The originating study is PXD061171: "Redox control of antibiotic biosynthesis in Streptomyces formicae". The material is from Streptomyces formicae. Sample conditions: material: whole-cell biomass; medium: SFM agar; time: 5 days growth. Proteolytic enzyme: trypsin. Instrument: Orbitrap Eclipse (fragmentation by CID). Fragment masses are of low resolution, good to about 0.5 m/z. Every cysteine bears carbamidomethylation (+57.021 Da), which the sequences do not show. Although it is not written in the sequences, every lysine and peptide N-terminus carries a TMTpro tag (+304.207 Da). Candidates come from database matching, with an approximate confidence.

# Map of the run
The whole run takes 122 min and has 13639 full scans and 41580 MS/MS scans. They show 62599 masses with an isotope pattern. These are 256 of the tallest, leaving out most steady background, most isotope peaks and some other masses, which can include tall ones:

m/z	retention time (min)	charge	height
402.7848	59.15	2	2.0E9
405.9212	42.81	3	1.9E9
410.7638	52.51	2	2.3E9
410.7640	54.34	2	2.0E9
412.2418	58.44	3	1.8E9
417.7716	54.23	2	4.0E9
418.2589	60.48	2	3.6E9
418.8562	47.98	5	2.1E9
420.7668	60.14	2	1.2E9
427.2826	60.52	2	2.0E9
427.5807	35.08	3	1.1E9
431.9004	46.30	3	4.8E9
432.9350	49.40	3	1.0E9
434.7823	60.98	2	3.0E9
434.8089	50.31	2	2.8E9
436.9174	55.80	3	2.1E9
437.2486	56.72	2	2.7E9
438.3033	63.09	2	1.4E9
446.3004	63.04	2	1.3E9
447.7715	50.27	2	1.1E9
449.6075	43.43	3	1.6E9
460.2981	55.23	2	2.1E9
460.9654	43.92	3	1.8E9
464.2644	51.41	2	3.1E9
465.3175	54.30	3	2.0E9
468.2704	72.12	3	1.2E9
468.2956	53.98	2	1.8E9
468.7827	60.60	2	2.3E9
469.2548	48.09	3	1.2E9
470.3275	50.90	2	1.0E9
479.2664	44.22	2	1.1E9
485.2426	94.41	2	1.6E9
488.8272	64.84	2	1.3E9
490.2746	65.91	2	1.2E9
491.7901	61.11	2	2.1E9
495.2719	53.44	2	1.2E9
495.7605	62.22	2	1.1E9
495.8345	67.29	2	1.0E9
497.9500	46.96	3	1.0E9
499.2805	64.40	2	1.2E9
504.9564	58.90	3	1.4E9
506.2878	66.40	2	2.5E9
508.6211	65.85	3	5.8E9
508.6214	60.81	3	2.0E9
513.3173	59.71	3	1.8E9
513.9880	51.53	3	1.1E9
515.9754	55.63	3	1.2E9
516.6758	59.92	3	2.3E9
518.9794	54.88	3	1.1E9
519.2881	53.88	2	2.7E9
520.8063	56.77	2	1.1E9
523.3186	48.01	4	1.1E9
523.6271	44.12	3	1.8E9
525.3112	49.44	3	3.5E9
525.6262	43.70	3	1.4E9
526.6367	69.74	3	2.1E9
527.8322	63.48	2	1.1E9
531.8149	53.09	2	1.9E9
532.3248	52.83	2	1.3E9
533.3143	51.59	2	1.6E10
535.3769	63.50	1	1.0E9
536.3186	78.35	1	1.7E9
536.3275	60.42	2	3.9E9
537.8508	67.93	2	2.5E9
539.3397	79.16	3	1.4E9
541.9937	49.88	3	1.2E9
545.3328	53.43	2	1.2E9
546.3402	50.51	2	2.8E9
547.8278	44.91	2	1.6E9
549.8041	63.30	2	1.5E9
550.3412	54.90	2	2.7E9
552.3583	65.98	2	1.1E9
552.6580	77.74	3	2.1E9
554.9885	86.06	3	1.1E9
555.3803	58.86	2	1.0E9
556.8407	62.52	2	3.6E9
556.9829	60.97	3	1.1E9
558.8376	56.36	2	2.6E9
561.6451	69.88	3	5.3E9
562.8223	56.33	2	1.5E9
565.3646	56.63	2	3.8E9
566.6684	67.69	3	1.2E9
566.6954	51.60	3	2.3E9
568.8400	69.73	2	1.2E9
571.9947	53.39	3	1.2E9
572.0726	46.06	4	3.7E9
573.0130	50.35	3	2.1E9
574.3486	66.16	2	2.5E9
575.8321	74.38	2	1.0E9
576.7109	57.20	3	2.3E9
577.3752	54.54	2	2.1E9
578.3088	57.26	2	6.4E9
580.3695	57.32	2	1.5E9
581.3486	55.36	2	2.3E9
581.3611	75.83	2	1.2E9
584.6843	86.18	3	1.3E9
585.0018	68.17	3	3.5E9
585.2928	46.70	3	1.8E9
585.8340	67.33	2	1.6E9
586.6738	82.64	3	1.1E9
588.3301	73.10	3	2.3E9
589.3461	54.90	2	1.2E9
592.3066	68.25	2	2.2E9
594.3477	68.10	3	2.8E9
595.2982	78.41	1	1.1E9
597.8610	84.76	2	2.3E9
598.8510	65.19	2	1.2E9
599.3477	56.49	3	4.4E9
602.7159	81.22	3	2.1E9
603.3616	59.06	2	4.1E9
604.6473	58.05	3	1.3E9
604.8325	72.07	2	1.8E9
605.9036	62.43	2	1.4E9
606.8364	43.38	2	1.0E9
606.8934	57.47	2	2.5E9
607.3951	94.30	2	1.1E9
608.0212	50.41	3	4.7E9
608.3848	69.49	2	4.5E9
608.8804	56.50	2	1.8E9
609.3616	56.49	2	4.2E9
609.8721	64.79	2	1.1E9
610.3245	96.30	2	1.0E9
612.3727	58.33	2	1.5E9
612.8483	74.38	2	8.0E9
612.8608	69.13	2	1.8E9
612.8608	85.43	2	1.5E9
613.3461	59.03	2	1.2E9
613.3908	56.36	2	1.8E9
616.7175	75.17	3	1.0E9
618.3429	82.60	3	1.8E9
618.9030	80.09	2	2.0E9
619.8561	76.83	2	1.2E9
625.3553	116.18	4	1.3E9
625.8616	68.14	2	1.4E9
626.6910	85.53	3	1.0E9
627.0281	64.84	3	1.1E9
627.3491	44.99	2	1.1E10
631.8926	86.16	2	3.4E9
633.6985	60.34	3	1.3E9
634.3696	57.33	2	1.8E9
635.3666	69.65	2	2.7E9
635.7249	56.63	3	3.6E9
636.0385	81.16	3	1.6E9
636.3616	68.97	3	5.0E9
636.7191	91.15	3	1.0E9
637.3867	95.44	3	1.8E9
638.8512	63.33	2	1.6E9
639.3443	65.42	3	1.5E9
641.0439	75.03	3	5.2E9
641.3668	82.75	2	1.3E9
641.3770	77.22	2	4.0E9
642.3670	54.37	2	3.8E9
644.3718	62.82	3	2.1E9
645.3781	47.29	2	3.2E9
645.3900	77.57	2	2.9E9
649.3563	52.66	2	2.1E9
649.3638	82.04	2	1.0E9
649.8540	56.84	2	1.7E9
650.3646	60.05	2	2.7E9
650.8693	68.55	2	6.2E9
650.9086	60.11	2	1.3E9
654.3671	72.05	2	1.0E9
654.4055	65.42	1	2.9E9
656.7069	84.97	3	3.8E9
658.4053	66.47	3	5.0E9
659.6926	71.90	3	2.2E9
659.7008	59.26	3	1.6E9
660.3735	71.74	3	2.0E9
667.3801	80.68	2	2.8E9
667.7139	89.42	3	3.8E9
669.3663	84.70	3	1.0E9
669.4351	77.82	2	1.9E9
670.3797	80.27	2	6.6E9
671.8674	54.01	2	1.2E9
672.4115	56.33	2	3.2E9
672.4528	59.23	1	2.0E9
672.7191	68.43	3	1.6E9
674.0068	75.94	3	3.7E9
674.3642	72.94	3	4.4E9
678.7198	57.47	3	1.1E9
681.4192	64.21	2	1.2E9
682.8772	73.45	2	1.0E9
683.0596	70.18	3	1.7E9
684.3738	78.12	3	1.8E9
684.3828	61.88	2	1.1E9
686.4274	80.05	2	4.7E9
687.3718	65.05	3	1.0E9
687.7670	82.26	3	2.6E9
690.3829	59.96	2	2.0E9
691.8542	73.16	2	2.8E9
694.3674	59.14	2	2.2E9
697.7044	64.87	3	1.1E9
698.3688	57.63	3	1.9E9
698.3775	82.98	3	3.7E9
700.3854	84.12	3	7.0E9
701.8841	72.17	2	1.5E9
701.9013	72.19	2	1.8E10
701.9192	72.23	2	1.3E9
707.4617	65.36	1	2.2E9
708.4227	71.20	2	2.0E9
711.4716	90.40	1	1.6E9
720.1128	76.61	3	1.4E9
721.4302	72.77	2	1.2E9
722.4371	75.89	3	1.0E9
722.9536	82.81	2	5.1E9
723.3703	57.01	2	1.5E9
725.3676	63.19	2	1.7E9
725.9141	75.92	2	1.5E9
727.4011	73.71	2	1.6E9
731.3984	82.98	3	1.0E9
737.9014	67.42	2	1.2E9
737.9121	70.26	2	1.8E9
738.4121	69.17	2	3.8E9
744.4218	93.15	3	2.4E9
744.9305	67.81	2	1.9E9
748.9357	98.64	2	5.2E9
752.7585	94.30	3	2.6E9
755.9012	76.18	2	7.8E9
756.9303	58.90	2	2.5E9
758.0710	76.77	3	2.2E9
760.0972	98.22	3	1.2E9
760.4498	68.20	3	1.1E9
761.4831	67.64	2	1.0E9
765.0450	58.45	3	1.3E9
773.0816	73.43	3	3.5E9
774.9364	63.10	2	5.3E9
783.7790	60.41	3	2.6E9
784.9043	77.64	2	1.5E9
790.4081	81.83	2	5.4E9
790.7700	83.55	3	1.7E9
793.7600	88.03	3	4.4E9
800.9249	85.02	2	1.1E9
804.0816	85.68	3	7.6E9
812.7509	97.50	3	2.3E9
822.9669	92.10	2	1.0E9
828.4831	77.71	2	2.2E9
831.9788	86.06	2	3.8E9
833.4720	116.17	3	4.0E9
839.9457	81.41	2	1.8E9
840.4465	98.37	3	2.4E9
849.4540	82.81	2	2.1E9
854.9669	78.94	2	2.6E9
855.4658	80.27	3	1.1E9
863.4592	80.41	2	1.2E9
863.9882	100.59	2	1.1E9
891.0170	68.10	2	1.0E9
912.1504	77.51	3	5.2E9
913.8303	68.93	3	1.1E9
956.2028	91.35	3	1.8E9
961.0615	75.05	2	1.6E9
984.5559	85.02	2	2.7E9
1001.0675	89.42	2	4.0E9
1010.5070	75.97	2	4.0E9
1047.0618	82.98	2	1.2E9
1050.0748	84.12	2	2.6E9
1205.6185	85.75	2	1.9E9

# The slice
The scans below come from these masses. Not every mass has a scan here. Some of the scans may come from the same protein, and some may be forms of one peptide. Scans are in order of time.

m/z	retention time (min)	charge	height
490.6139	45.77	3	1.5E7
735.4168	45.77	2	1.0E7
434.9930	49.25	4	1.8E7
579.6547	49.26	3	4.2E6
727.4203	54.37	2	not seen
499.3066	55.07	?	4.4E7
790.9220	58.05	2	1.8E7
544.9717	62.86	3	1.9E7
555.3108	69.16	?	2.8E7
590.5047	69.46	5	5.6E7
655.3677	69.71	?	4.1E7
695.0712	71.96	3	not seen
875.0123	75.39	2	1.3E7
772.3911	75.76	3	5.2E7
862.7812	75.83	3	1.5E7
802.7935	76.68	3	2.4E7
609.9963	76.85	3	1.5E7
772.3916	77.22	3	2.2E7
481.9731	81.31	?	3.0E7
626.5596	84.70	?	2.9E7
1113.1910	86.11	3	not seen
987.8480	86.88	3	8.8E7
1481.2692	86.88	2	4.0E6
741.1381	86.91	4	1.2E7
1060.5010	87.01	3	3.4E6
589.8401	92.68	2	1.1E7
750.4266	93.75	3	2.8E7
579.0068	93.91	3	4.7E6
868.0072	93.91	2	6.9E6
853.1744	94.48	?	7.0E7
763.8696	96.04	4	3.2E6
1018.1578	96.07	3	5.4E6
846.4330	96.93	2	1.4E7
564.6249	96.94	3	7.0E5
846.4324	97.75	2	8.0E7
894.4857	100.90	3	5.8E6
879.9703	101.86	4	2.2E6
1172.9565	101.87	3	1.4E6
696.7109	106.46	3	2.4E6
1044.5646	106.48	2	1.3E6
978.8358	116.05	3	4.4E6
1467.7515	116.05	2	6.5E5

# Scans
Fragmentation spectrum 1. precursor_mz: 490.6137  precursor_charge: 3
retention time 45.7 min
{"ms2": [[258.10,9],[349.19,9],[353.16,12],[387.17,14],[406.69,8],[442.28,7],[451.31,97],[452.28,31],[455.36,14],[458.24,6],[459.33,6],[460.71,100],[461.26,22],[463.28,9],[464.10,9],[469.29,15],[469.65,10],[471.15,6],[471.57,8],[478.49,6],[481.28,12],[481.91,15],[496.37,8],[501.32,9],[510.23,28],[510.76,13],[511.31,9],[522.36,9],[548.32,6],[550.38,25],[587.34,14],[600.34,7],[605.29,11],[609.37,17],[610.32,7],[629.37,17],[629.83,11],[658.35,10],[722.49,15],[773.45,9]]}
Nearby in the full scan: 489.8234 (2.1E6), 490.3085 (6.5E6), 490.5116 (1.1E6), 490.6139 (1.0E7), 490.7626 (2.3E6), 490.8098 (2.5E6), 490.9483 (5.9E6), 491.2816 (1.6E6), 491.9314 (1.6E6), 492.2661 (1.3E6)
Fragment matches: {"451.31": "y1 +K", "550.38": "y2 +V", "349.19": "y3++ +M(ox)", "406.69": "y4++ +D", "459.33": "b2 +GP", "587.34": "b3 +Q", "658.35": "b4 +A", "773.45": "b5 +D", "387.17": "b5++", "460.71": "b6++ +M(ox)", "510.23": "b7++ +V", "501.32": "b7-H2O++", "452.28": "y1 iso1"}
Match: GPQADM(ox)VK - 0.99

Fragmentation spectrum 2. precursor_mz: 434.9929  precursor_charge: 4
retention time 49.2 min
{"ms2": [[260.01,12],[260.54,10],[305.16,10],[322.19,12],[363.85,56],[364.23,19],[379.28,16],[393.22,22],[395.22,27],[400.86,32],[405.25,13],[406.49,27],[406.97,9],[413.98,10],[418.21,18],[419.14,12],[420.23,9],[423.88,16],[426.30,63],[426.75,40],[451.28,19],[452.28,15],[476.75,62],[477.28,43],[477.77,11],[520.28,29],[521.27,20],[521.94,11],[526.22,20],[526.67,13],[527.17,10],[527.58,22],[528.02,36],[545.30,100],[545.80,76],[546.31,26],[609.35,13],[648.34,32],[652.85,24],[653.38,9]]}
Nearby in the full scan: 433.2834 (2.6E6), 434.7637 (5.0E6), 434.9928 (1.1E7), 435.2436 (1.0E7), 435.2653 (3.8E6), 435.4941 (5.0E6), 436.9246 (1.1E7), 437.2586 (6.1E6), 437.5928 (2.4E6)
Fragment matches: {"395.22": "y6++", "476.75": "y7++ +Y", "545.30": "y8++ +H", "652.85": "y10++ +SQ", "648.34": "b3 +QSQ", "393.22": "b4++ +H", "405.25": "a1 or y3-H2O", "520.28": "y4 or b2", "609.35": "y9++ or b7++"}
Match: QSQHYLRPFTR - 0.99

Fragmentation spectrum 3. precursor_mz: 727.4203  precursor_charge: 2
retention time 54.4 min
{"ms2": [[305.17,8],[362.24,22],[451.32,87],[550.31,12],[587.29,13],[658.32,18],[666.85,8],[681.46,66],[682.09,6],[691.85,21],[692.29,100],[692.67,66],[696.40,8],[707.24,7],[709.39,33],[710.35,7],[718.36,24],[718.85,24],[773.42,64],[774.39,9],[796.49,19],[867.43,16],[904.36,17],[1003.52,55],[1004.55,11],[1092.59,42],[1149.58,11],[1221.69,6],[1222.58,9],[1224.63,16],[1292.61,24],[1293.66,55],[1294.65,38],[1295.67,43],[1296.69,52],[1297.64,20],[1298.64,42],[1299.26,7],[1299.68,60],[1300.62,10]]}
Relative to scan 1, this peptide measures about 15.99 Da lighter. Recurring here: scan 1's b3, b4, b5, y1 and y2.
Fragment matches: {"451.32": "y1 +K", "550.31": "y2 +V", "681.46": "y3 +M", "796.49": "y4 +D", "867.43": "y5 +A", "1092.59": "y7 +PQ", "362.24": "b1 +G", "587.29": "b3 +PQ", "658.32": "b4 +A", "773.42": "b5 +D", "904.36": "b6 +M", "1003.52": "b7 +V", "718.36": "parent-H2O++", "774.39": "b5 iso1", "1004.55": "b7 iso1"}
Match: GPQADMVK - 0.99

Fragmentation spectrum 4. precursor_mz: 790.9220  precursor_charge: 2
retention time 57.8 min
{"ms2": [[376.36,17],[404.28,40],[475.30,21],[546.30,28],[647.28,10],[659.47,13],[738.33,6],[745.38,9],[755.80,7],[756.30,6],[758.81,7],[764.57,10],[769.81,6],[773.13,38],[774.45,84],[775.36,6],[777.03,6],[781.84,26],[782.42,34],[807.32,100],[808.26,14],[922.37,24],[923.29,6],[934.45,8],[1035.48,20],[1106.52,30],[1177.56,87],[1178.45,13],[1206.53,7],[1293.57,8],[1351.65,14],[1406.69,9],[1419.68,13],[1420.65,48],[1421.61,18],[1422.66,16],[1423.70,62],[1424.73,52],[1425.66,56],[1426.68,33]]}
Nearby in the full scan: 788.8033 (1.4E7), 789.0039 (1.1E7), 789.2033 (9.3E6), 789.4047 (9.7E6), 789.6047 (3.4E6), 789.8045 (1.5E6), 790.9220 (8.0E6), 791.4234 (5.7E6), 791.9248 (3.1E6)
Fragment matches: {"647.28": "y6", "807.32": "y7 +C", "922.37": "y8 +D", "1035.48": "y9 +I", "1106.52": "y10 +A", "1177.56": "y11 +A", "404.28": "b1 +V", "475.30": "b2 +A", "546.30": "b3 +A", "659.47": "b4 +I", "774.45": "b5 +D", "934.45": "b6 +C", "1206.53": "b9 +GTN", "1293.57": "b10 +S", "1406.69": "b11 +I", "756.30": "b5-H2O", "376.36": "a1", "781.84": "parent-H2O++", "775.36": "b5 iso1", "808.26": "y7 iso1", "923.29": "y8 iso1", "1178.45": "y11 iso1"}
Match: VAAIDCGTNSIR - 0.99

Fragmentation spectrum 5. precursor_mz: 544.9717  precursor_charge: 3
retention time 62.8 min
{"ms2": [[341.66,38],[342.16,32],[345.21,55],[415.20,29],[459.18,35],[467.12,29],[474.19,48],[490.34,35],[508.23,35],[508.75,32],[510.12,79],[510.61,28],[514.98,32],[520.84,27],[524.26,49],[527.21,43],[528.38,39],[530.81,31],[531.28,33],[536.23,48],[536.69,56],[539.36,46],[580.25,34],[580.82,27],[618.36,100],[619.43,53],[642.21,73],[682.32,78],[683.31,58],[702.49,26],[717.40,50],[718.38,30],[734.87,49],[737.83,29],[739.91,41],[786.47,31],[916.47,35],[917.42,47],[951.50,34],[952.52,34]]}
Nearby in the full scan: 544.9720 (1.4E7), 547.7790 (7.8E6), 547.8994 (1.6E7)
Fragment matches: {"345.21": "y3 +AVR", "474.19": "y4 +E", "682.32": "y6 +HA", "341.66": "y6++", "415.20": "y7++ +F", "916.47": "y8 +S", "459.18": "y8++", "508.23": "y9++ +V", "618.36": "b3 +EAI", "717.40": "b4 +V", "951.50": "b6 +SF", "580.25": "b8++ +HA", "786.47": "b5-H2O", "467.12": "b6-H2O++", "619.43": "b3 iso1", "718.38": "b4 iso1"}
Match: EAIVSFHAEAVR - 0.99

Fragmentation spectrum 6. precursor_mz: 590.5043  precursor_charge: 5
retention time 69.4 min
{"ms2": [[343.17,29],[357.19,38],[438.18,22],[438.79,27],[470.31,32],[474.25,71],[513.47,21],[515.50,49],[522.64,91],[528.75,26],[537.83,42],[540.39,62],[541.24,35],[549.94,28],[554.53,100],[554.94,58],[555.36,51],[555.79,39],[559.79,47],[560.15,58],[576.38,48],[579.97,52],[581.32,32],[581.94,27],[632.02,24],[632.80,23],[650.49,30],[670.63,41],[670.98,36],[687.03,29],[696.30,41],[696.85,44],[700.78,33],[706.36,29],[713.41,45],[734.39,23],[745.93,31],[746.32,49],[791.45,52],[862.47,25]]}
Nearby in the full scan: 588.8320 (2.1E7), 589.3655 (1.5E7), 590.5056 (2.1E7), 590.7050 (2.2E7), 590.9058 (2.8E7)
Fragment matches: {"474.25": "y4", "734.39": "y6 +FL", "791.45": "y7 +G", "862.47": "y8 +A", "528.75": "y10++ +GH", "650.49": "y12++ +NE", "700.78": "y13++ +T", "513.47": "y14+++ +H", "670.98": "y18+++", "746.32": "y20+++ +PE", "576.38": "b3 +LTG", "713.41": "b4 +H", "357.19": "b4++", "470.31": "b6++ +PE", "706.36": "b10++", "632.02": "b14+++"}
Match: LTGHPEPEVFHTNEGHAGFLGLER - 0.99

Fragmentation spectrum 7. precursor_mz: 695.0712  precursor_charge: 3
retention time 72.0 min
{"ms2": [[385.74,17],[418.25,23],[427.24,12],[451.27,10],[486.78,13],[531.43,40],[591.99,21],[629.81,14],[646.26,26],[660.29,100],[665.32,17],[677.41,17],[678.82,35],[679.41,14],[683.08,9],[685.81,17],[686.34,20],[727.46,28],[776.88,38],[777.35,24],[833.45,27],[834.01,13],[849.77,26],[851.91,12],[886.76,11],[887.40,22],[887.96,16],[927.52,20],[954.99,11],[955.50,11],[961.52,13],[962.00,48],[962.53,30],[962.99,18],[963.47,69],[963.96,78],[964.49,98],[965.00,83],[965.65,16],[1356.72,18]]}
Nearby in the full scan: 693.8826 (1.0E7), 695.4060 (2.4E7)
Fragment matches: {"385.74": "y3++ +KYR", "486.78": "y5++ +SD", "1356.72": "y9", "678.82": "y9++", "776.88": "y11++ +PV", "833.45": "y12++ +L", "418.25": "b1 +L", "531.43": "b2 +L", "727.46": "b4 +PV", "954.99": "b12++"}
Match: LLPVPTGESDKYR - 0.99

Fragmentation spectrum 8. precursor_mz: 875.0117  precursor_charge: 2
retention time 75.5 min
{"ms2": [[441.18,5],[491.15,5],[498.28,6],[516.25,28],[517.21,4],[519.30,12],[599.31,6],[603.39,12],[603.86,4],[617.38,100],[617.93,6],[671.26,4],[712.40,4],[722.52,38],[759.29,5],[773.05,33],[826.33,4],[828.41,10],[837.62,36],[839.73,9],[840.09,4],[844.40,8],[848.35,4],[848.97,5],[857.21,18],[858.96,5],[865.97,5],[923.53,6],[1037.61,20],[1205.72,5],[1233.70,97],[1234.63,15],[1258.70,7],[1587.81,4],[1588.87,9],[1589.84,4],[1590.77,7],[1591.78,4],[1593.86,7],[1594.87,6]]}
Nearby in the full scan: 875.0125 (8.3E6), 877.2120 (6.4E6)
Fragment matches: {"516.25": "y5", "712.40": "y7 +PV", "826.33": "y8 +N", "1258.70": "y9 +K", "491.15": "b1 +W", "923.53": "b2 +K", "1037.61": "b3 +N", "1233.70": "b5 +PV", "617.38": "b5++", "722.52": "b7++ +PL", "773.05": "b8++ +T", "837.62": "b9++ +E", "498.28": "y5-H2O", "1205.72": "a5", "865.97": "parent-H2O++", "517.21": "y5 iso1", "1234.63": "b5 iso1"}
Match: WKNPVPLTEG - 0.99

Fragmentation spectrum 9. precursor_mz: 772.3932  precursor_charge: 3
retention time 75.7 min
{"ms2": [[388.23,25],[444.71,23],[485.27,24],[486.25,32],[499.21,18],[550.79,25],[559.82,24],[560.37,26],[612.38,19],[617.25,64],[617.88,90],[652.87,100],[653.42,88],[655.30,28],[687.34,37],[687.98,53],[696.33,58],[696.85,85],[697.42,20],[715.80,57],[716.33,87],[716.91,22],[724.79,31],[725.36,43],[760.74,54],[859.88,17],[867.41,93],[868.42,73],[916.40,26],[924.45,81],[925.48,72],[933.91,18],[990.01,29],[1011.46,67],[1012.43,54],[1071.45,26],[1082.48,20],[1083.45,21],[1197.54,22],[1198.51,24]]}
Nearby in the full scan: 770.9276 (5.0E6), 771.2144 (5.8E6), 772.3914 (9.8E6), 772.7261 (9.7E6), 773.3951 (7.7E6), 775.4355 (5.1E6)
Fragment matches: {"485.27": "y3 +FYR", "655.30": "y5 +GL", "867.41": "y7 +PN(deam)", "924.45": "y8 +G", "1011.46": "y9 +S", "1082.48": "y10 +A", "1197.54": "y11 +D", "499.21": "b2 +GH", "612.38": "b3 +L", "388.23": "b4++ +Y", "444.71": "b5++ +L", "559.82": "b7++ +TE", "617.25": "b8++ +D", "652.87": "b9++ +A", "696.85": "b10++ +S", "725.36": "b11++ +G", "859.88": "b14++ +PN(deam)G", "916.40": "b15++ +L", "1071.45": "b17++ +FY", "687.34": "b10-H2O++", "715.80": "b11-H2O++", "1012.43": "y9 iso1"}
Match: GHLYLTEDASGPN(deam)GLFYR - 0.95

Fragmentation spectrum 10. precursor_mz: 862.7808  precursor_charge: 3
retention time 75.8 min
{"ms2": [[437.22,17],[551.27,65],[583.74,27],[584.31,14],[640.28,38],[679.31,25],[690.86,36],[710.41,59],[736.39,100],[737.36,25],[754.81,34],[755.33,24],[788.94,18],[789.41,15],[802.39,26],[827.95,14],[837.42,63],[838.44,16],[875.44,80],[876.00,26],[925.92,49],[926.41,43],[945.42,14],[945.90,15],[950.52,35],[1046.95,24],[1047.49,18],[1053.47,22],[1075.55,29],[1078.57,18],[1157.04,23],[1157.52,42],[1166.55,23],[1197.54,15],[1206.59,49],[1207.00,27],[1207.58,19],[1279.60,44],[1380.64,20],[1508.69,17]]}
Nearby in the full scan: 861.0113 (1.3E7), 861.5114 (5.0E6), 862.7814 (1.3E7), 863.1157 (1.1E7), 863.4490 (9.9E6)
Fragment matches: {"437.22": "y3 +YVR", "551.27": "y5 +GG", "679.31": "y6 +Q", "736.39": "y7 +G", "950.52": "y9 +LT", "1078.57": "y10 +Q", "1053.47": "b8", "1166.55": "b9 +L", "583.74": "b9++", "1279.60": "b10 +L", "640.28": "b10++", "1380.64": "b11 +T", "690.86": "b11++", "1508.69": "b13 +GA", "754.81": "b13++", "925.92": "b16++ +QLT", "1046.95": "b19++ +GQG", "1075.55": "b20++ +G", "1157.52": "b21++ +Y", "1207.00": "b22++ +V", "945.42": "b17-H2O++", "1197.54": "b22-H2O++", "837.42": "y8 or b6", "875.44": "y17++ or b15++", "737.36": "y7 iso1"}
Match: GSTSEASELLTGAQLTGQGGYVR - 0.99

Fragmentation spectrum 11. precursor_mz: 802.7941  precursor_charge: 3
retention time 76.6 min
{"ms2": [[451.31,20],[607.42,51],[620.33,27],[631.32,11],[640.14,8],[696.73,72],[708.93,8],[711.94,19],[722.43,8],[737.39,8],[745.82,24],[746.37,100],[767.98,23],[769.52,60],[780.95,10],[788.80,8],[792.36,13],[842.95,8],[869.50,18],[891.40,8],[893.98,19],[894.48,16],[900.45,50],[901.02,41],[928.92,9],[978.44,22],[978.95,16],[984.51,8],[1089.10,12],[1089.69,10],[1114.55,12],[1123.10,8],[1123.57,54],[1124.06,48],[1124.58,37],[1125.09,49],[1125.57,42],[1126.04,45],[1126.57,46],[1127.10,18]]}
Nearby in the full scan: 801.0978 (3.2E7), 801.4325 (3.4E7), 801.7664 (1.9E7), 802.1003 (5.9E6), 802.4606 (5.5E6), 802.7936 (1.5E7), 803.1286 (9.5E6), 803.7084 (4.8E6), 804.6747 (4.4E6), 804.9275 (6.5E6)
Fragment matches: {"451.31": "y1 +K", "607.42": "y3 +GV", "722.43": "y4 +D", "869.50": "y5 +F", "984.51": "y6 +D", "708.93": "y7++ +K", "893.98": "y11++", "620.33": "b3 +SLD", "792.36": "b5 +GD", "891.40": "b6 +V", "711.94": "b8++ +VK", "769.52": "b9++ +D", "842.95": "b10++ +F", "900.45": "b11++ +D", "928.92": "b12++ +G", "978.44": "b13++ +V"}
Match: SLDGDVVKDFDGVK - 0.99

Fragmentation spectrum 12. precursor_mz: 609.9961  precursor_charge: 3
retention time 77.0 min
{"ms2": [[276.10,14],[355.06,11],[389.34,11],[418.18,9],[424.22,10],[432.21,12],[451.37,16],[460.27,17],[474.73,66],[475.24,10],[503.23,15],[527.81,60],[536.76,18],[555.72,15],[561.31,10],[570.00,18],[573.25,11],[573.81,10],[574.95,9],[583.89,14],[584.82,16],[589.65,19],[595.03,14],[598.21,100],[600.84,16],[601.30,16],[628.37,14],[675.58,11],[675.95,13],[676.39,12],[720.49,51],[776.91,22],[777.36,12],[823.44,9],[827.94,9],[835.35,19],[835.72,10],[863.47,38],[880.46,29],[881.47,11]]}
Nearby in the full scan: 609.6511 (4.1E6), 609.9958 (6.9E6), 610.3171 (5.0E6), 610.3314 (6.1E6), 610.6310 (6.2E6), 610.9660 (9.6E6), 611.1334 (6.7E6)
Fragment matches: {"276.10": "y2 +TR", "389.34": "y3 +L", "460.27": "y4 +A", "573.25": "y5 +L", "823.44": "y7 +YS", "880.46": "y8 +G", "835.35": "b6", "474.73": "b7++ +I", "503.23": "b8++ +G", "584.82": "b9++ +Y", "628.37": "b10++ +S", "720.49": "b12++ +LA", "776.91": "b13++ +L", "863.47": "y8-NH3", "675.95": "b11-H2O++", "881.47": "y8 iso1"}
Match: DASAADIGYSLALTR - 0.99

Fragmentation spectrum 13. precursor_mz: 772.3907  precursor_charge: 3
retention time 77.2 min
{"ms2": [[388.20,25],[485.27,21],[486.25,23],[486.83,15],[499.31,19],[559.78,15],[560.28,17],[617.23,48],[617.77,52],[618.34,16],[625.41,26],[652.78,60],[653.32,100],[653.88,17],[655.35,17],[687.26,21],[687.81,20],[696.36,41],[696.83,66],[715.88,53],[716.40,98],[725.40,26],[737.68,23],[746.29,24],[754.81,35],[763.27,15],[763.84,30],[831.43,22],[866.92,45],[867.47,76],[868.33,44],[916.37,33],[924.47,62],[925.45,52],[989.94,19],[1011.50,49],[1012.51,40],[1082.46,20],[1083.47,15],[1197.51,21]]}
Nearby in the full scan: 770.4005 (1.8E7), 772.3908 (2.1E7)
The same precursor as scan 9, but 2 min later. Shared peaks include that scan's b15++, y3, y5, y7, y8, y9, y10 and y11.
Fragment matches: {"485.27": "y3 +FYR", "655.35": "y5 +GL", "867.47": "y7 +PN(deam)", "924.47": "y8 +G", "1011.50": "y9 +S", "1082.46": "y10 +A", "1197.51": "y11 +D", "499.31": "b2 +GH", "388.20": "b4++ +LY", "560.28": "b7++ +LTE", "617.77": "b8++ +D", "653.32": "b9++ +A", "696.83": "b10++ +S", "916.37": "b15++", "989.94": "b16++ +F", "715.88": "b11-H2O++", "868.33": "y7 iso1", "1012.51": "y9 iso1", "1083.47": "y10 iso1"}
Match: GHLYLTEDASGPN(deam)GLFYR - 0.90

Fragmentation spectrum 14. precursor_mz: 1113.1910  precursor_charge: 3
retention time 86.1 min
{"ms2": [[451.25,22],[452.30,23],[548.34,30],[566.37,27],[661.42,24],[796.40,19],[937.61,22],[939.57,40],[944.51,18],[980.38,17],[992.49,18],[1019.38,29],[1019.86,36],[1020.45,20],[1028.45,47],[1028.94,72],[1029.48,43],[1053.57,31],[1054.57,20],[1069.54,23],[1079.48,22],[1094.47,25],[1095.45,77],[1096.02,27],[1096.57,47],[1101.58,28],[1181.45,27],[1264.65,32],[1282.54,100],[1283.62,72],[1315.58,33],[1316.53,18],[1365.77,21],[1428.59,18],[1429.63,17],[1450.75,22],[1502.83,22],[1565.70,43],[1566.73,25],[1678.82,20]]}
Fragment matches: {"451.25": "y1 +K", "566.37": "y2 +D", "796.40": "y4 +TE", "1315.58": "y8", "1428.59": "y9 +L", "1028.94": "y14++", "1079.48": "y15++ +T", "1094.47": "b9", "1181.45": "b10 +S", "1282.54": "b11 +T", "1565.70": "b13 +PW", "1053.57": "b18-H2O++", "980.38": "b7 or y13++", "1019.38": "b8-H2O or y14-H2O++", "1283.62": "b11 iso1", "1316.53": "y8 iso1", "1429.63": "y9 iso1", "1566.73": "b13 iso1"}
Match: GTATNCAGGSTPWGTWLTCEETEDK - 0.90

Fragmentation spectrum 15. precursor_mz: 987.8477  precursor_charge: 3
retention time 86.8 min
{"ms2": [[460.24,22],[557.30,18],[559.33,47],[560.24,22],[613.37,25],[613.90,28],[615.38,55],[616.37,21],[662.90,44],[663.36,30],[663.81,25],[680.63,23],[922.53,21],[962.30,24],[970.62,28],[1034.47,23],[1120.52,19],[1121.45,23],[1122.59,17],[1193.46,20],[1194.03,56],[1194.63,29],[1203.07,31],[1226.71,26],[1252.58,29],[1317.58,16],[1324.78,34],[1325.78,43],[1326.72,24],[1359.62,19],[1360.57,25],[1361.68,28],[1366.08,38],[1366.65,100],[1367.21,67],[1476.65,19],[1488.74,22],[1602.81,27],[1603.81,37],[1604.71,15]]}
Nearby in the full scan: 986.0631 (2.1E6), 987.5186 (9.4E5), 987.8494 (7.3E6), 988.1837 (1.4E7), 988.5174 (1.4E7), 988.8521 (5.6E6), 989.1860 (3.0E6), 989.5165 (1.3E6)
Fragment matches: {"460.24": "y4", "559.33": "y5 +V", "1120.52": "y11", "1359.62": "y14 +PAA", "680.63": "y14++", "615.38": "b3 +NPV", "613.37": "b9++", "1324.78": "b10 +V", "1602.81": "b12 +YD", "1366.08": "b24++", "560.24": "y5 iso1", "616.37": "b3 iso1"}
Match: NPVPLTEGLVYDPAASGGCTVVEVGR - 0.60; or something unlisted - 0.40

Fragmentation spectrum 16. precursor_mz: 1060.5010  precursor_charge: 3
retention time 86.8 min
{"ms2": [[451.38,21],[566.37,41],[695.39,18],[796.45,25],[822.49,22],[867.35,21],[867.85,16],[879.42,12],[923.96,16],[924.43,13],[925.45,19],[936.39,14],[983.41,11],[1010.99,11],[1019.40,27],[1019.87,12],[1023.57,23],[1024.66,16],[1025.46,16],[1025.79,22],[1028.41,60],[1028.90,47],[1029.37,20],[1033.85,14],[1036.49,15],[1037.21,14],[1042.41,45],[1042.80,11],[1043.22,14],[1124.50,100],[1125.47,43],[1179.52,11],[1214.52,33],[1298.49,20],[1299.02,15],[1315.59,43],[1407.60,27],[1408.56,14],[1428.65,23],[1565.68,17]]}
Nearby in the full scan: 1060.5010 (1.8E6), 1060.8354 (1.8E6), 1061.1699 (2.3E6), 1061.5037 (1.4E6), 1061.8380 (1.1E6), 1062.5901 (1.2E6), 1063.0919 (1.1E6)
Relative to scan 14, the neutral mass is about 158.07 Da lighter. Shared peaks include scan 14's y1, y2, y4, y8 and y9. Shifted by that mass: that scan's b9 to 936.39 (b7 here), b10 to 1023.57 (b8 here), b11 to 1124.50 (b9 here), b13 to 1407.60 (b11 here).
Fragment matches: {"451.38": "y1 +K", "566.37": "y2 +D", "695.39": "y3 +E", "796.45": "y4 +T", "925.45": "y5 +E", "1214.52": "y7 +CE", "1315.59": "y8 +T", "1428.65": "y9 +L", "1028.41": "y14++", "1179.52": "y18++", "822.49": "b5", "879.42": "b6 +G", "936.39": "b7 +G", "1023.57": "b8 +S", "1124.50": "b9 +T", "1407.60": "b11 +PW", "1565.68": "b13 +GT", "983.41": "b16++ +WLT", "1036.49": "y6-H2O", "867.35": "b14-H2O++", "923.96": "b15-H2O++", "1298.49": "y8-NH3 or b21-H2O++", "1024.66": "b8 iso1", "1125.47": "b9 iso1", "1408.56": "b11 iso1"}
Match: ATNCAGGSTPWGTWLTCEETEDK - 0.99

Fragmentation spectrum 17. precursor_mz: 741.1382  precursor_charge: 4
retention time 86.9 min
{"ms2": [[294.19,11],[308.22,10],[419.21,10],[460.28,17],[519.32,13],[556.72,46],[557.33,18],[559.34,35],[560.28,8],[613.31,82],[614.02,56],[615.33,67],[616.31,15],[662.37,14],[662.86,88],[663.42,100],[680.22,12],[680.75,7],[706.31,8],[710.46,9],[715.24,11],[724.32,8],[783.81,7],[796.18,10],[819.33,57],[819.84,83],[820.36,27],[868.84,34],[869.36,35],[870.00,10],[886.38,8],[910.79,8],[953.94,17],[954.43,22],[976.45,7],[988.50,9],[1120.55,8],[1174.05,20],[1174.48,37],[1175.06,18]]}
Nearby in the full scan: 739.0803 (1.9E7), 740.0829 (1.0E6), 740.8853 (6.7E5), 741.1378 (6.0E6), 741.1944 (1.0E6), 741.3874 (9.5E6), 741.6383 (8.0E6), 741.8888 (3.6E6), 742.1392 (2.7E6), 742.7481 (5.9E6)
Fragment matches: {"460.28": "y4", "559.34": "y5 +V", "976.45": "y9", "1120.55": "y11 +SG", "680.22": "y14++ +PAA", "819.84": "y16++ +YD", "869.36": "y17++ +V", "954.43": "y19++ +GL", "1174.48": "y23++", "419.21": "b1 +N", "615.33": "b3 +PV", "308.22": "b3++", "886.38": "b14++", "560.28": "y5 iso1", "616.31": "b3 iso1"}
Match: NPVPLTEGLVYDPAASGGCTVVEVGR - 0.90

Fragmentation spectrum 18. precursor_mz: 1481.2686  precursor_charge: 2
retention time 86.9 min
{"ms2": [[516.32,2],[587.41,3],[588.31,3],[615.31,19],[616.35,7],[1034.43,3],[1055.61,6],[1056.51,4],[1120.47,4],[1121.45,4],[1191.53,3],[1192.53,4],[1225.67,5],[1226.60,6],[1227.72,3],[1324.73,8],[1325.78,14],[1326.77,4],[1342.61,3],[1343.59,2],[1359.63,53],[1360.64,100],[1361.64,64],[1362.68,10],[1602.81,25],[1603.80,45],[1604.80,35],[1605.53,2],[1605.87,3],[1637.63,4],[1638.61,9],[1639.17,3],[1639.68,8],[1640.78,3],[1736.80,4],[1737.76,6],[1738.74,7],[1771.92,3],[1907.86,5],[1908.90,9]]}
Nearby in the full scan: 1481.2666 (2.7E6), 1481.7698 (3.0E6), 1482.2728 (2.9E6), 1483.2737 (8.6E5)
Fragment matches: {"1120.47": "y11", "1191.53": "y12 +A", "1359.63": "y14 +PA", "1637.63": "y16 +YD", "1736.80": "y17 +V", "516.32": "b2 +NP", "615.31": "b3 +V", "1055.61": "b7", "1225.67": "b9 +GL", "1324.73": "b10 +V", "1602.81": "b12 +YD", "1342.61": "y14-NH3", "587.41": "a3", "616.35": "b3 iso1", "1056.51": "b7 iso1", "1343.59": "y14-NH3 iso1"}
Match: NPVPLTEGLVYDPAASGGCTVVEVGR - 0.90

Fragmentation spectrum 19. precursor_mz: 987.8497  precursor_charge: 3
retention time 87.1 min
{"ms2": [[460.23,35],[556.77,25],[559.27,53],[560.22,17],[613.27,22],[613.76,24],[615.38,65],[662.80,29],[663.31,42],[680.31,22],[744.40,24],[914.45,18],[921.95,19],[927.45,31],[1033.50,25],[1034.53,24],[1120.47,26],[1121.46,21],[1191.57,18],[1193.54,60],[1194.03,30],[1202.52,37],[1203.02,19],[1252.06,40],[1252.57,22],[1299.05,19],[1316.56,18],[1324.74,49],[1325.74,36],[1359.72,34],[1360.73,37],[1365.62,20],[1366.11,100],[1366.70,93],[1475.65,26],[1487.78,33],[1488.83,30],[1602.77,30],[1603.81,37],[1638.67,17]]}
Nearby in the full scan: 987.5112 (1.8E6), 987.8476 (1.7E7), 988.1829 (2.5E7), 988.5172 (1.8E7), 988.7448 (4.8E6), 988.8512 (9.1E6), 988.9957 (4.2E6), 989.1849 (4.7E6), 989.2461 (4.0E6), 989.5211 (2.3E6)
The same neutral mass as scan 17, in a different charge state and at about the same time. The peaks in common include scan 17's b3, y4, y5, y11 and y14++.
Fragment matches: {"460.23": "y4", "559.27": "y5 +V", "1033.50": "y10", "1120.47": "y11 +S", "1191.57": "y12 +A", "1359.72": "y14 +PA", "680.31": "y14++", "615.38": "b3 +NPV", "556.77": "b8++", "1324.74": "b10 +LV", "1487.78": "b11 +Y", "744.40": "b11++", "1602.77": "b12 +D", "921.95": "b15++ +PAA", "1202.52": "b21++", "1252.06": "b22++ +V", "1316.56": "b23++ +E", "1366.11": "b24++ +V", "560.22": "y5 iso1", "1121.46": "y11 iso1", "1325.74": "b10 iso1", "1360.73": "y14 iso1", "1488.83": "b11 iso1", "1603.81": "b12 iso1"}
Match: NPVPLTEGLVYDPAASGGCTVVEVGR - 0.90

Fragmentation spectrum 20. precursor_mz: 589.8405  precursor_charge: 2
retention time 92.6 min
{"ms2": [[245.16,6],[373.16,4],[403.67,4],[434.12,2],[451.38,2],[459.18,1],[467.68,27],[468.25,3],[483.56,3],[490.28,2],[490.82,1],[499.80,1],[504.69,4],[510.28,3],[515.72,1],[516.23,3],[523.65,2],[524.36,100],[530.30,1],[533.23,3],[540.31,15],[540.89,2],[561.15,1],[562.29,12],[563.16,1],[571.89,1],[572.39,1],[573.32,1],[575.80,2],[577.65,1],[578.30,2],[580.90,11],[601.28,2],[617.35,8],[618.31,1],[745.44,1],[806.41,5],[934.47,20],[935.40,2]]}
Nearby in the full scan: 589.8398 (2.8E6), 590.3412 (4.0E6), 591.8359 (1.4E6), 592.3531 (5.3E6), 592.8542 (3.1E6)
Fragment matches: {"245.16": "y2 +LL", "373.16": "y3 +Q", "617.35": "y5 +PF", "562.29": "b2 +EQ", "806.41": "b4 +PF", "934.47": "b5 +Q", "580.90": "parent-H2O++", "563.16": "b2 iso1", "618.31": "y5 iso1", "935.40": "b5 iso1"}
Match: EQPFQLL - 0.95

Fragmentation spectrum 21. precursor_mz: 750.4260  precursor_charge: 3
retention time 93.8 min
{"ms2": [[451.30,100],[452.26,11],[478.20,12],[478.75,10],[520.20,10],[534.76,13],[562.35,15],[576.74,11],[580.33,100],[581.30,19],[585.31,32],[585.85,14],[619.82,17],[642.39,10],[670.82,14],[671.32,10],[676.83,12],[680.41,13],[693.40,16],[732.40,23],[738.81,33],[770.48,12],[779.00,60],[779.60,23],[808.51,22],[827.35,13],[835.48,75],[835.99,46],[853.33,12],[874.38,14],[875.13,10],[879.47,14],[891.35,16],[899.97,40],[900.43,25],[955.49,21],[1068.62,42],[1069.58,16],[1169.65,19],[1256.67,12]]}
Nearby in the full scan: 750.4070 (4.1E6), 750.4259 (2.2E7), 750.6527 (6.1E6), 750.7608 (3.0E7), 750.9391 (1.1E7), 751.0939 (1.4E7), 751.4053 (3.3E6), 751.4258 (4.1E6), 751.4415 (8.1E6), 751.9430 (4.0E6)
Fragment matches: {"451.30": "y1 +K", "580.33": "y2 +E", "693.40": "y3 +L", "879.47": "y5 +EG", "680.41": "b3 +LYV", "808.51": "b4 +Q", "955.49": "b5 +F", "1068.62": "b6 +L", "1169.65": "b7 +T", "585.31": "b7++", "1256.67": "b8 +S", "779.00": "b11++ +NEG", "899.97": "b13++ +LE", "562.35": "y2-H2O", "732.40": "y4-H2O", "619.82": "b8-H2O++", "676.83": "b9-H2O++", "452.26": "y1 iso1", "1069.58": "b6 iso1"}
Match: LYVQFLTSNEGLEK - 0.99

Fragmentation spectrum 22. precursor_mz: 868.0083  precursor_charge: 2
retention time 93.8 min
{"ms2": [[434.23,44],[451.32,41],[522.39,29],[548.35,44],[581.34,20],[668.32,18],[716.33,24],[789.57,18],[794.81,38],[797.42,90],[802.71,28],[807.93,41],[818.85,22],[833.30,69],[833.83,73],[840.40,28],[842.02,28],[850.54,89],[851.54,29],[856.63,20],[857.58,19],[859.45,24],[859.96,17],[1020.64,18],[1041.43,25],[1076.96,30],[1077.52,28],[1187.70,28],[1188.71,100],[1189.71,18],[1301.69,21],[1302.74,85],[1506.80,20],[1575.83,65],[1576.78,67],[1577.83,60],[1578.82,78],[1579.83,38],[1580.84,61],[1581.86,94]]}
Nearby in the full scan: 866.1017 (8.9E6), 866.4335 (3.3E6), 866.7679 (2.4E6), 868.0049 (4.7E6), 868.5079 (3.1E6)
Fragment matches: {"856.63": "y8", "1187.70": "y11 +PAY", "1301.69": "y12 +N", "434.23": "b1 +E", "548.35": "b2 +N", "716.33": "b4 +PA", "859.96": "parent-NH3++"}
Match: ENPAYLSVVLLGR - 0.65; or something unlisted - 0.35

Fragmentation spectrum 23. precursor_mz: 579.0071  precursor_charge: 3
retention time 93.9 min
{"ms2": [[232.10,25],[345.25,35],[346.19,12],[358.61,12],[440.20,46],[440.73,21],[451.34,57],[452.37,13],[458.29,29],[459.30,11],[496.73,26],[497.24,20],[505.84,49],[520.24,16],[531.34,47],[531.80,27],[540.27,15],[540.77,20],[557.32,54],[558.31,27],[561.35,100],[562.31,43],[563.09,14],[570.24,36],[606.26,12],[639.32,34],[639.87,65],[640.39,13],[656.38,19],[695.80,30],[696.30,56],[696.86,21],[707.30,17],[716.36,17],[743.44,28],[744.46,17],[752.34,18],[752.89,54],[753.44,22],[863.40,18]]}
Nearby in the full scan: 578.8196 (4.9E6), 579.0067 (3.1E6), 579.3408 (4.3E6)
Fragment matches: {"232.10": "y2 +GR", "345.25": "y3 +L", "458.29": "y4 +L", "557.32": "y5 +V", "656.38": "y6 +V", "743.44": "y7 +S", "716.36": "b4", "496.73": "b6++ +YL", "540.77": "b7++ +S", "639.32": "b9++ +VV", "696.30": "b10++ +L", "752.89": "b11++ +L", "520.24": "a2", "440.20": "y4-H2O or b5++", "531.34": "b7-H2O++ or b2-NH3", "459.30": "y4 iso1", "744.46": "y7 iso1"}
Match: ENPAYLSVVLLGR - 0.99

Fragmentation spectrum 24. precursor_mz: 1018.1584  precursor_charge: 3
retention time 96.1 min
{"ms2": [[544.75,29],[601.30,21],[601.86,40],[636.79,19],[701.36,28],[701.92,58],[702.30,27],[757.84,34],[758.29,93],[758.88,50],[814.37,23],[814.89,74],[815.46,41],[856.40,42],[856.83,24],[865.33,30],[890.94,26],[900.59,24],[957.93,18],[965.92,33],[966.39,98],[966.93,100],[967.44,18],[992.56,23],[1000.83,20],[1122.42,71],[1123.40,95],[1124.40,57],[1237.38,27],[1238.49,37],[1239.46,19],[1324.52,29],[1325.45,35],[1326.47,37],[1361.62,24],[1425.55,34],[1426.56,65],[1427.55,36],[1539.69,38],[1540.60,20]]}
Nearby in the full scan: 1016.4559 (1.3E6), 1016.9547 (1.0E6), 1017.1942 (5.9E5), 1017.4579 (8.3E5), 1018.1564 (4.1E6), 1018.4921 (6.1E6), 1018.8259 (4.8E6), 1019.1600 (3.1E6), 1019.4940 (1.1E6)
Fragment matches: {"1122.42": "y9", "1237.38": "y10 +D", "1324.52": "y11 +S", "1425.55": "y12 +T", "890.94": "y15++ +ELL", "1238.49": "y22++", "544.75": "b8++", "601.30": "b9++ +I", "636.79": "b10++ +A", "758.29": "b12++ +EL", "814.89": "b13++ +L", "865.33": "b14++ +T", "966.39": "b16++ +SD", "701.36": "b11++ or y18+++"}
Match: GSQGPGYHIAELLTSDPFWEDDGTR - 0.90

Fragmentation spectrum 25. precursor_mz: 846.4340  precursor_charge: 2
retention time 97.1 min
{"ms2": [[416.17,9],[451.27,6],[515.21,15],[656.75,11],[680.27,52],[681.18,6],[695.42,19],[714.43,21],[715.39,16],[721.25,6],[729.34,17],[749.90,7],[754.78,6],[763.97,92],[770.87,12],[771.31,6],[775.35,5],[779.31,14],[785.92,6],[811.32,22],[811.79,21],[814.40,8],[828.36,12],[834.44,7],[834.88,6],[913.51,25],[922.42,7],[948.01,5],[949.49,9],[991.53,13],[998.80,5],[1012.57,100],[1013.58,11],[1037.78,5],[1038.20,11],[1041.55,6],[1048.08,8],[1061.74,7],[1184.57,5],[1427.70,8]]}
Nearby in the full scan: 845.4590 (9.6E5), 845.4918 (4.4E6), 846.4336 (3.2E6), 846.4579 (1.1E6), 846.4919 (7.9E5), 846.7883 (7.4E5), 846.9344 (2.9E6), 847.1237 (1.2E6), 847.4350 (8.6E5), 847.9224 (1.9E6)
Fragment matches: {"451.27": "y4", "680.27": "y7 +DGG", "779.31": "y8 +V", "729.34": "b4", "913.51": "b6 +IA", "1012.57": "b7 +V", "1184.57": "b9 +DG", "1427.70": "b12 +GAD", "814.40": "a5", "681.18": "y7 iso1", "1013.58": "b7 iso1"}
Match: GYGFIAVDGGADVF - 0.90

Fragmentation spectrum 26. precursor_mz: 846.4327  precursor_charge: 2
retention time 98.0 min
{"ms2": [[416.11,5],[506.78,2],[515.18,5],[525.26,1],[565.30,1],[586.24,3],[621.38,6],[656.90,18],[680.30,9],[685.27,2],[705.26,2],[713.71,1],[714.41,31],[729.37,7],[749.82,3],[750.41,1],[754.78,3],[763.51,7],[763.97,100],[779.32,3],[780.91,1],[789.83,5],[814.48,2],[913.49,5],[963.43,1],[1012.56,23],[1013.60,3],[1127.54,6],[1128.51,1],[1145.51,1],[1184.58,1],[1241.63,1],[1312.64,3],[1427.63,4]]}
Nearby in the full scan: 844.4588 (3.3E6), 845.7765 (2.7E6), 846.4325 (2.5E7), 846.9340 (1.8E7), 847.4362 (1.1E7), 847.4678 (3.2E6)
The same precursor as scan 25. Shared peaks include scan 25's b4, b6, b7, b9, b12, y7 and y8.
Fragment matches: {"680.30": "y7", "779.32": "y8 +V", "525.26": "b2 +GY", "729.37": "b4 +GF", "913.49": "b6 +IA", "1012.56": "b7 +V", "1127.54": "b8 +D", "1184.58": "b9 +G", "1241.63": "b10 +G", "1427.63": "b12 +AD", "814.48": "a5", "656.90": "y13-H2O++ or b11++", "1013.60": "b7 iso1", "1128.51": "b8 iso1"}
Match: GYGFIAVDGGADVF - 0.99

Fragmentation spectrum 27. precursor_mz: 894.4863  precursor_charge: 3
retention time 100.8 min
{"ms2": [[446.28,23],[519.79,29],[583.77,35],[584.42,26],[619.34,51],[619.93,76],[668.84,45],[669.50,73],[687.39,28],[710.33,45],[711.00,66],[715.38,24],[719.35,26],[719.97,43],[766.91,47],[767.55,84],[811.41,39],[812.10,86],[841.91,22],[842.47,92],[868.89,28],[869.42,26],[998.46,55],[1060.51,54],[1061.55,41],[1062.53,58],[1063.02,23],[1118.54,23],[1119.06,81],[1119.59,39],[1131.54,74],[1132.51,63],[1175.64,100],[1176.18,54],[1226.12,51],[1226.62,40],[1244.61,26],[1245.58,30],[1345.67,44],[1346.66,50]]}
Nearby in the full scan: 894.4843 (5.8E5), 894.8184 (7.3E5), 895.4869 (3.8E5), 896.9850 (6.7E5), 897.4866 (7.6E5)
Fragment matches: {"446.28": "y4", "687.39": "y7 +GAL", "1060.51": "y10 +DEE", "1131.54": "y11 +A", "1244.61": "y12 +L", "1345.67": "y13 +T", "715.38": "b4", "519.79": "b7++ +PLL", "583.77": "b9++ +GA", "619.34": "b10++ +A", "668.84": "b11++ +V", "719.35": "b12++ +T", "811.41": "b14++ +LA", "868.89": "b15++ +D", "998.46": "b17++ +EE", "1062.53": "b19++ +GA", "1119.06": "b20++ +L", "1226.12": "b22++ +LT", "1061.55": "y10 iso1", "1132.51": "y11 iso1"}
Match: SADHPLLGAAVTLADEEGALLTGR - 0.99

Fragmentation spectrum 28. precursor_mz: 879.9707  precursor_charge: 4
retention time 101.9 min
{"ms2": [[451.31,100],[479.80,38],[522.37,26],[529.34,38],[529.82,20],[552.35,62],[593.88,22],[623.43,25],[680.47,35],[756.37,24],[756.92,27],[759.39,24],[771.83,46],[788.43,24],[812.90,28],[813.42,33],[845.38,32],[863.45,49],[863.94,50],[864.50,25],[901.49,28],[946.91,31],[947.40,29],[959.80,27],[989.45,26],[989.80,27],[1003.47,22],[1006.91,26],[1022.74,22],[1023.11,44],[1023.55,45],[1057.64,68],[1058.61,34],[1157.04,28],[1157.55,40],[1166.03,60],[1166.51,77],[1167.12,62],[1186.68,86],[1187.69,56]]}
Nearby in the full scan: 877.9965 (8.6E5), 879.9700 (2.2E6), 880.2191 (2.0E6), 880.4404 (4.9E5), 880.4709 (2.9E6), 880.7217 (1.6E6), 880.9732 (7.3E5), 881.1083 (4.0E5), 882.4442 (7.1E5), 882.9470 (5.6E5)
Fragment matches: {"451.31": "y1 +K", "552.35": "y2 +T", "623.43": "y3 +A", "680.47": "y4 +G", "946.91": "y15++", "1003.47": "y16++ +I", "1166.51": "y19++ +PEV", "788.43": "b5", "901.49": "b6 +L", "1057.64": "b8 +GV", "1186.68": "b9 +E", "593.88": "b9++", "863.94": "b14++", "1157.04": "y19-H2O++", "1058.61": "b8 iso1", "1187.69": "b9 iso1"}
Match: GVVDILGVEPEVITGDQEAEFSFTGATK - 0.90

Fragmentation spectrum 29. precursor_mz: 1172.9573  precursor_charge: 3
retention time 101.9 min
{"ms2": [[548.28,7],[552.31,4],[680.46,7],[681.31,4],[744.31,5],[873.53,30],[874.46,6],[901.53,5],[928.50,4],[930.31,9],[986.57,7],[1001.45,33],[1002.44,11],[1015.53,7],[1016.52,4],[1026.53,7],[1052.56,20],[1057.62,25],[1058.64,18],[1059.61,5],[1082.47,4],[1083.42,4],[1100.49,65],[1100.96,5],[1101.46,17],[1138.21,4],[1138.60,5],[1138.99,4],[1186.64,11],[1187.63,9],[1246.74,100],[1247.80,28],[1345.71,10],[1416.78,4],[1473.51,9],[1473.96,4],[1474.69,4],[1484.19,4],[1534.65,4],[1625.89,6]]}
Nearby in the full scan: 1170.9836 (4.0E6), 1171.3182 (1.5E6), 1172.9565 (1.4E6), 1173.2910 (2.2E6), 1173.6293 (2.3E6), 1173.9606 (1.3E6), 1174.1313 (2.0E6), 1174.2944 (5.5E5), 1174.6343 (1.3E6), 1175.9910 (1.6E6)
Same neutral mass as scan 28, in a different charge state and at about the same time. Shared peaks include scan 28's b6, b8, b9, y2 and y4.
Fragment matches: {"552.31": "y2 +TK", "680.46": "y4 +GA", "928.50": "y6 +FT", "1015.53": "y7 +S", "901.53": "b6", "1057.62": "b8 +GV", "1186.64": "b9 +E", "1345.71": "y10-NH3", "873.53": "a6", "1016.52": "y7 iso1", "1058.64": "b8 iso1", "1187.63": "b9 iso1"}
Match: GVVDILGVEPEVITGDQEAEFSFTGATK - 0.90

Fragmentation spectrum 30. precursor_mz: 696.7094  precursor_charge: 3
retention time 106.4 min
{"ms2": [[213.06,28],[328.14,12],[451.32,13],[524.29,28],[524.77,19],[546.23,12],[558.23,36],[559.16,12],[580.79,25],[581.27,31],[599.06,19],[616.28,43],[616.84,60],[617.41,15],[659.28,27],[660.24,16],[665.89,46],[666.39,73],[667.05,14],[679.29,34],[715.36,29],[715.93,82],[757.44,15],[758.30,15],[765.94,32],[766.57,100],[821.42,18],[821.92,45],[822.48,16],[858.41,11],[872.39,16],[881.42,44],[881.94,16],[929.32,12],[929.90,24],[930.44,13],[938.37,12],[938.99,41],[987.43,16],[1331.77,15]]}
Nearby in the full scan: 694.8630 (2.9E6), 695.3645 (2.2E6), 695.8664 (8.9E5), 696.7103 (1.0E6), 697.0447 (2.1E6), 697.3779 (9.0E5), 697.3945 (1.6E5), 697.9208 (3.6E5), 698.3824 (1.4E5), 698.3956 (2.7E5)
Fragment matches: {"213.06": "y2 +PP", "328.14": "y3 +D", "558.23": "y5 +ET", "758.30": "y7 +VT", "524.29": "b6++", "580.79": "b7++ +L", "616.84": "b8++ +A", "665.89": "b9++ +V", "715.36": "b10++ +V", "765.94": "b11++ +T", "881.42": "b13++ +ET", "938.99": "b14++ +D", "987.43": "b15++ +P", "821.42": "b12-H2O++", "659.28": "y6 or b3", "559.16": "y5 iso1"}
Match: EQPFQLLAVVTETDPP - 0.90

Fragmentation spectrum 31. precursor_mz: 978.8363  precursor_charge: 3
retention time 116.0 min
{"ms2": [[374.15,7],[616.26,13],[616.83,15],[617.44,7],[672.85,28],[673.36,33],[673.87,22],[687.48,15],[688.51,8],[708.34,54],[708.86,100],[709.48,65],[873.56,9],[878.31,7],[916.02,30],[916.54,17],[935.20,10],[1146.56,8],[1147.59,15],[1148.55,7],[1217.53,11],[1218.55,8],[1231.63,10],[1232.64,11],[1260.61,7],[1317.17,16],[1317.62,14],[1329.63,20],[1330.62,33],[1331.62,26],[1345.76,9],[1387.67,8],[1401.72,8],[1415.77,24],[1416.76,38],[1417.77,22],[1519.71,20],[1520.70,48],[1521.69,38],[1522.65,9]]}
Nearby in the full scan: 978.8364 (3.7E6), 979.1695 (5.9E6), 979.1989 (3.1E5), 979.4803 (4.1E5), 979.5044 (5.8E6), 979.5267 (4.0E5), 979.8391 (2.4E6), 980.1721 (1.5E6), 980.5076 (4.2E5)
Fragment matches: {"1146.56": "y11", "1519.71": "y14 +PFE", "687.48": "b4", "873.56": "b6 +GE", "1231.63": "b10", "672.85": "b11++ +L", "1415.77": "b12 +A", "708.34": "b12++", "1401.72": "b25++", "688.51": "b4 iso1"}
Match: LVGLGEGADDLAPFEPEAFVDALIGD - 0.60; or something unlisted - 0.40

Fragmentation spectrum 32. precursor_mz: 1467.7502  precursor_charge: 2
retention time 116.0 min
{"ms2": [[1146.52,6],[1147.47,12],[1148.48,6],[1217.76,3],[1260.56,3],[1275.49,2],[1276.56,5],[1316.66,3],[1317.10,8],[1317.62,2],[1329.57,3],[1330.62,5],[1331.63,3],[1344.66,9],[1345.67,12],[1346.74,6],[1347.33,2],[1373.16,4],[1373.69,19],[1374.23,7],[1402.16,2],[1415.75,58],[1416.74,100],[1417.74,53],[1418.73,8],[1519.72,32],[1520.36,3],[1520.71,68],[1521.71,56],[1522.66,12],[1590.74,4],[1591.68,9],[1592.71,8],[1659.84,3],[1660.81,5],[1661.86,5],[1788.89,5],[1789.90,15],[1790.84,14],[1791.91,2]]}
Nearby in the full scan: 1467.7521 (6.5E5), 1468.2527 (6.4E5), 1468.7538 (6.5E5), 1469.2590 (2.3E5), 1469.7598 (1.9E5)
Fragment matches: {"1146.52": "y11", "1275.49": "y12 +E", "1519.72": "y14 +PF", "1590.74": "y15 +A", "1344.66": "b11", "1415.75": "b12 +A", "1659.84": "b14 +PF", "1788.89": "b15 +E", "1316.66": "a11"}
Match: LVGLGEGADDLAPFEPEAFVDALIGD - 0.60; or something unlisted - 0.40

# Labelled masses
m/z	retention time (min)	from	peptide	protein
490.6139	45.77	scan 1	GPQADM(ox)VK	Cold shock protein CspA (A0A291QAV4)
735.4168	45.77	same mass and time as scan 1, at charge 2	GPQADM(ox)VK	Cold shock protein CspA (A0A291QAV4)
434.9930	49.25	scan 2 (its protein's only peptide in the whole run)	QSQHYLRPFTR	Glycerol operon regulatory protein (A0A291Q528) (rests on one peptide)
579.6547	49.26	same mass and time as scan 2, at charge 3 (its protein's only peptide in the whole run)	QSQHYLRPFTR	Glycerol operon regulatory protein (A0A291Q528) (rests on one peptide)
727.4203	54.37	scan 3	GPQADMVK	Cold shock protein CspA (A0A291QAV4)
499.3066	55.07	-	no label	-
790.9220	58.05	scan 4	VAAIDCGTNSIR	Exopolyphosphatase (A0A291Q9R7)
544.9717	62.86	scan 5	EAIVSFHAEAVR	Malonyl CoA-acyl carrier protein transacylase (A0A291QLG2)
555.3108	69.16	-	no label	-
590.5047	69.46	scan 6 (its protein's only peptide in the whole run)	LTGHPEPEVFHTNEGHAGFLGLER	glycogen phosphorylase (A0A291QG66) (rests on one peptide)
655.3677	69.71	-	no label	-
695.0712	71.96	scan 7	LLPVPTGESDKYR	nnrD
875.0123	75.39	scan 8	WKNPVPLTEG	Secreted protein (A0A291Q5S1)
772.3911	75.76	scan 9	GHLYLTEDASGPN(deam)GLFYR	Secreted protein (A0A291Q5S1)
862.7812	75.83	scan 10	GSTSEASELLTGAQLTGQGGYVR	Malonyl CoA-acyl carrier protein transacylase (A0A291QLG2)
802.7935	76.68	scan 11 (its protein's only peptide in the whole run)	SLDGDVVKDFDGVK	Putative iron binding protein from the HesB_IscA_SufA family (A0A291Q6U9) (rests on one peptide)
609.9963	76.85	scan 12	DASAADIGYSLALTR	Malonyl CoA-acyl carrier protein transacylase (A0A291QLG2)
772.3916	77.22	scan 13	GHLYLTEDASGPN(deam)GLFYR	Secreted protein (A0A291Q5S1)
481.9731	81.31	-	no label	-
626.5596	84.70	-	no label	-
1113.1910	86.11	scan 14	GTATNCAGGSTPWGTWLTCEETEDK	Secreted protein (A0A291Q5S1)
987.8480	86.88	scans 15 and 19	NPVPLTEGLVYDPAASGGCTVVEVGR	Secreted protein (A0A291Q5S1)
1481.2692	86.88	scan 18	NPVPLTEGLVYDPAASGGCTVVEVGR	Secreted protein (A0A291Q5S1)
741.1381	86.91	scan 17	NPVPLTEGLVYDPAASGGCTVVEVGR	Secreted protein (A0A291Q5S1)
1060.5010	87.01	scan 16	ATNCAGGSTPWGTWLTCEETEDK	Secreted protein (A0A291Q5S1)
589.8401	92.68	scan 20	EQPFQLL	Uncharacterized protein (A0A291Q1P1)
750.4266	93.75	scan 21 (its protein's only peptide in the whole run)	LYVQFLTSNEGLEK	Putative secreted protein (A0A291QJB6) (rests on one peptide)
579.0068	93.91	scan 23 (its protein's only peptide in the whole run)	ENPAYLSVVLLGR	Secreted protein (A0A291QG25) (rests on one peptide)
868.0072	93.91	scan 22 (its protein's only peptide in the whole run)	ENPAYLSVVLLGR (uncertain)	Secreted protein (A0A291QG25), if the peptide is right (rests on one peptide)
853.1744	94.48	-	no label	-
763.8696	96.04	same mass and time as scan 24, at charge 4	GSQGPGYHIAELLTSDPFWEDDGTR	Uncharacterized protein (A0A291Q1P1)
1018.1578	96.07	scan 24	GSQGPGYHIAELLTSDPFWEDDGTR	Uncharacterized protein (A0A291Q1P1)
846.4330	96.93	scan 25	GYGFIAVDGGADVF	Cold shock protein CspA (A0A291QAV4)
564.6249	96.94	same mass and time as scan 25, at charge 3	GYGFIAVDGGADVF	Cold shock protein CspA (A0A291QAV4)
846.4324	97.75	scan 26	GYGFIAVDGGADVF	Cold shock protein CspA (A0A291QAV4)
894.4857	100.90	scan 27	SADHPLLGAAVTLADEEGALLTGR	Malonyl CoA-acyl carrier protein transacylase (A0A291QLG2)
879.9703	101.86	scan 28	GVVDILGVEPEVITGDQEAEFSFTGATK	Exopolyphosphatase (A0A291Q9R7)
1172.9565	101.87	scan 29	GVVDILGVEPEVITGDQEAEFSFTGATK	Exopolyphosphatase (A0A291Q9R7)
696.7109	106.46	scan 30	EQPFQLLAVVTETDPP	Uncharacterized protein (A0A291Q1P1)
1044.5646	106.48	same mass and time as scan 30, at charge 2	EQPFQLLAVVTETDPP	Uncharacterized protein (A0A291Q1P1)
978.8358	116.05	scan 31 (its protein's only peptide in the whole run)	LVGLGEGADDLAPFEPEAFVDALIGD (uncertain)	ftsY, if the peptide is right (rests on one peptide)
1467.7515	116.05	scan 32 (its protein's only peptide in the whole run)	LVGLGEGADDLAPFEPEAFVDALIGD (uncertain)	ftsY, if the peptide is right (rests on one peptide)

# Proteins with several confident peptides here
- Scans 1, 3, 25 and 26: 2 peptides of Cold shock protein CspA (KY5_3670c, A0A291QAV4). These scans cover residues 14-27 and 57-64 of its 67 residues.
- Scans 4, 28 and 29: 2 peptides of Exopolyphosphatase (KY5_3290c, A0A291Q9R7). These scans cover residues 4-15 and 97-124 of its 329 residues.
- Scans 5, 10, 12 and 27: 4 peptides of Malonyl CoA-acyl carrier protein transacylase (KY5_7338, A0A291QLG2). These scans cover residues 517-531, 940-963, 3603-3614 and 3675-3697 of its 3776 residues.
- Scans 8, 9, 13, 14, 16, 17, 18 and 19: 5 peptides of Secreted protein (KY5_1819c, A0A291Q5S1). These scans cover residues 127-154, 166-190 and 238-255 of its 484 residues. Scan 15 may belong here too.
- Scans 20, 24 and 30: 3 peptides of Uncharacterized protein (KY5_0409c, A0A291Q1P1). These scans cover residues 28-52 and 141-156 of its 156 residues.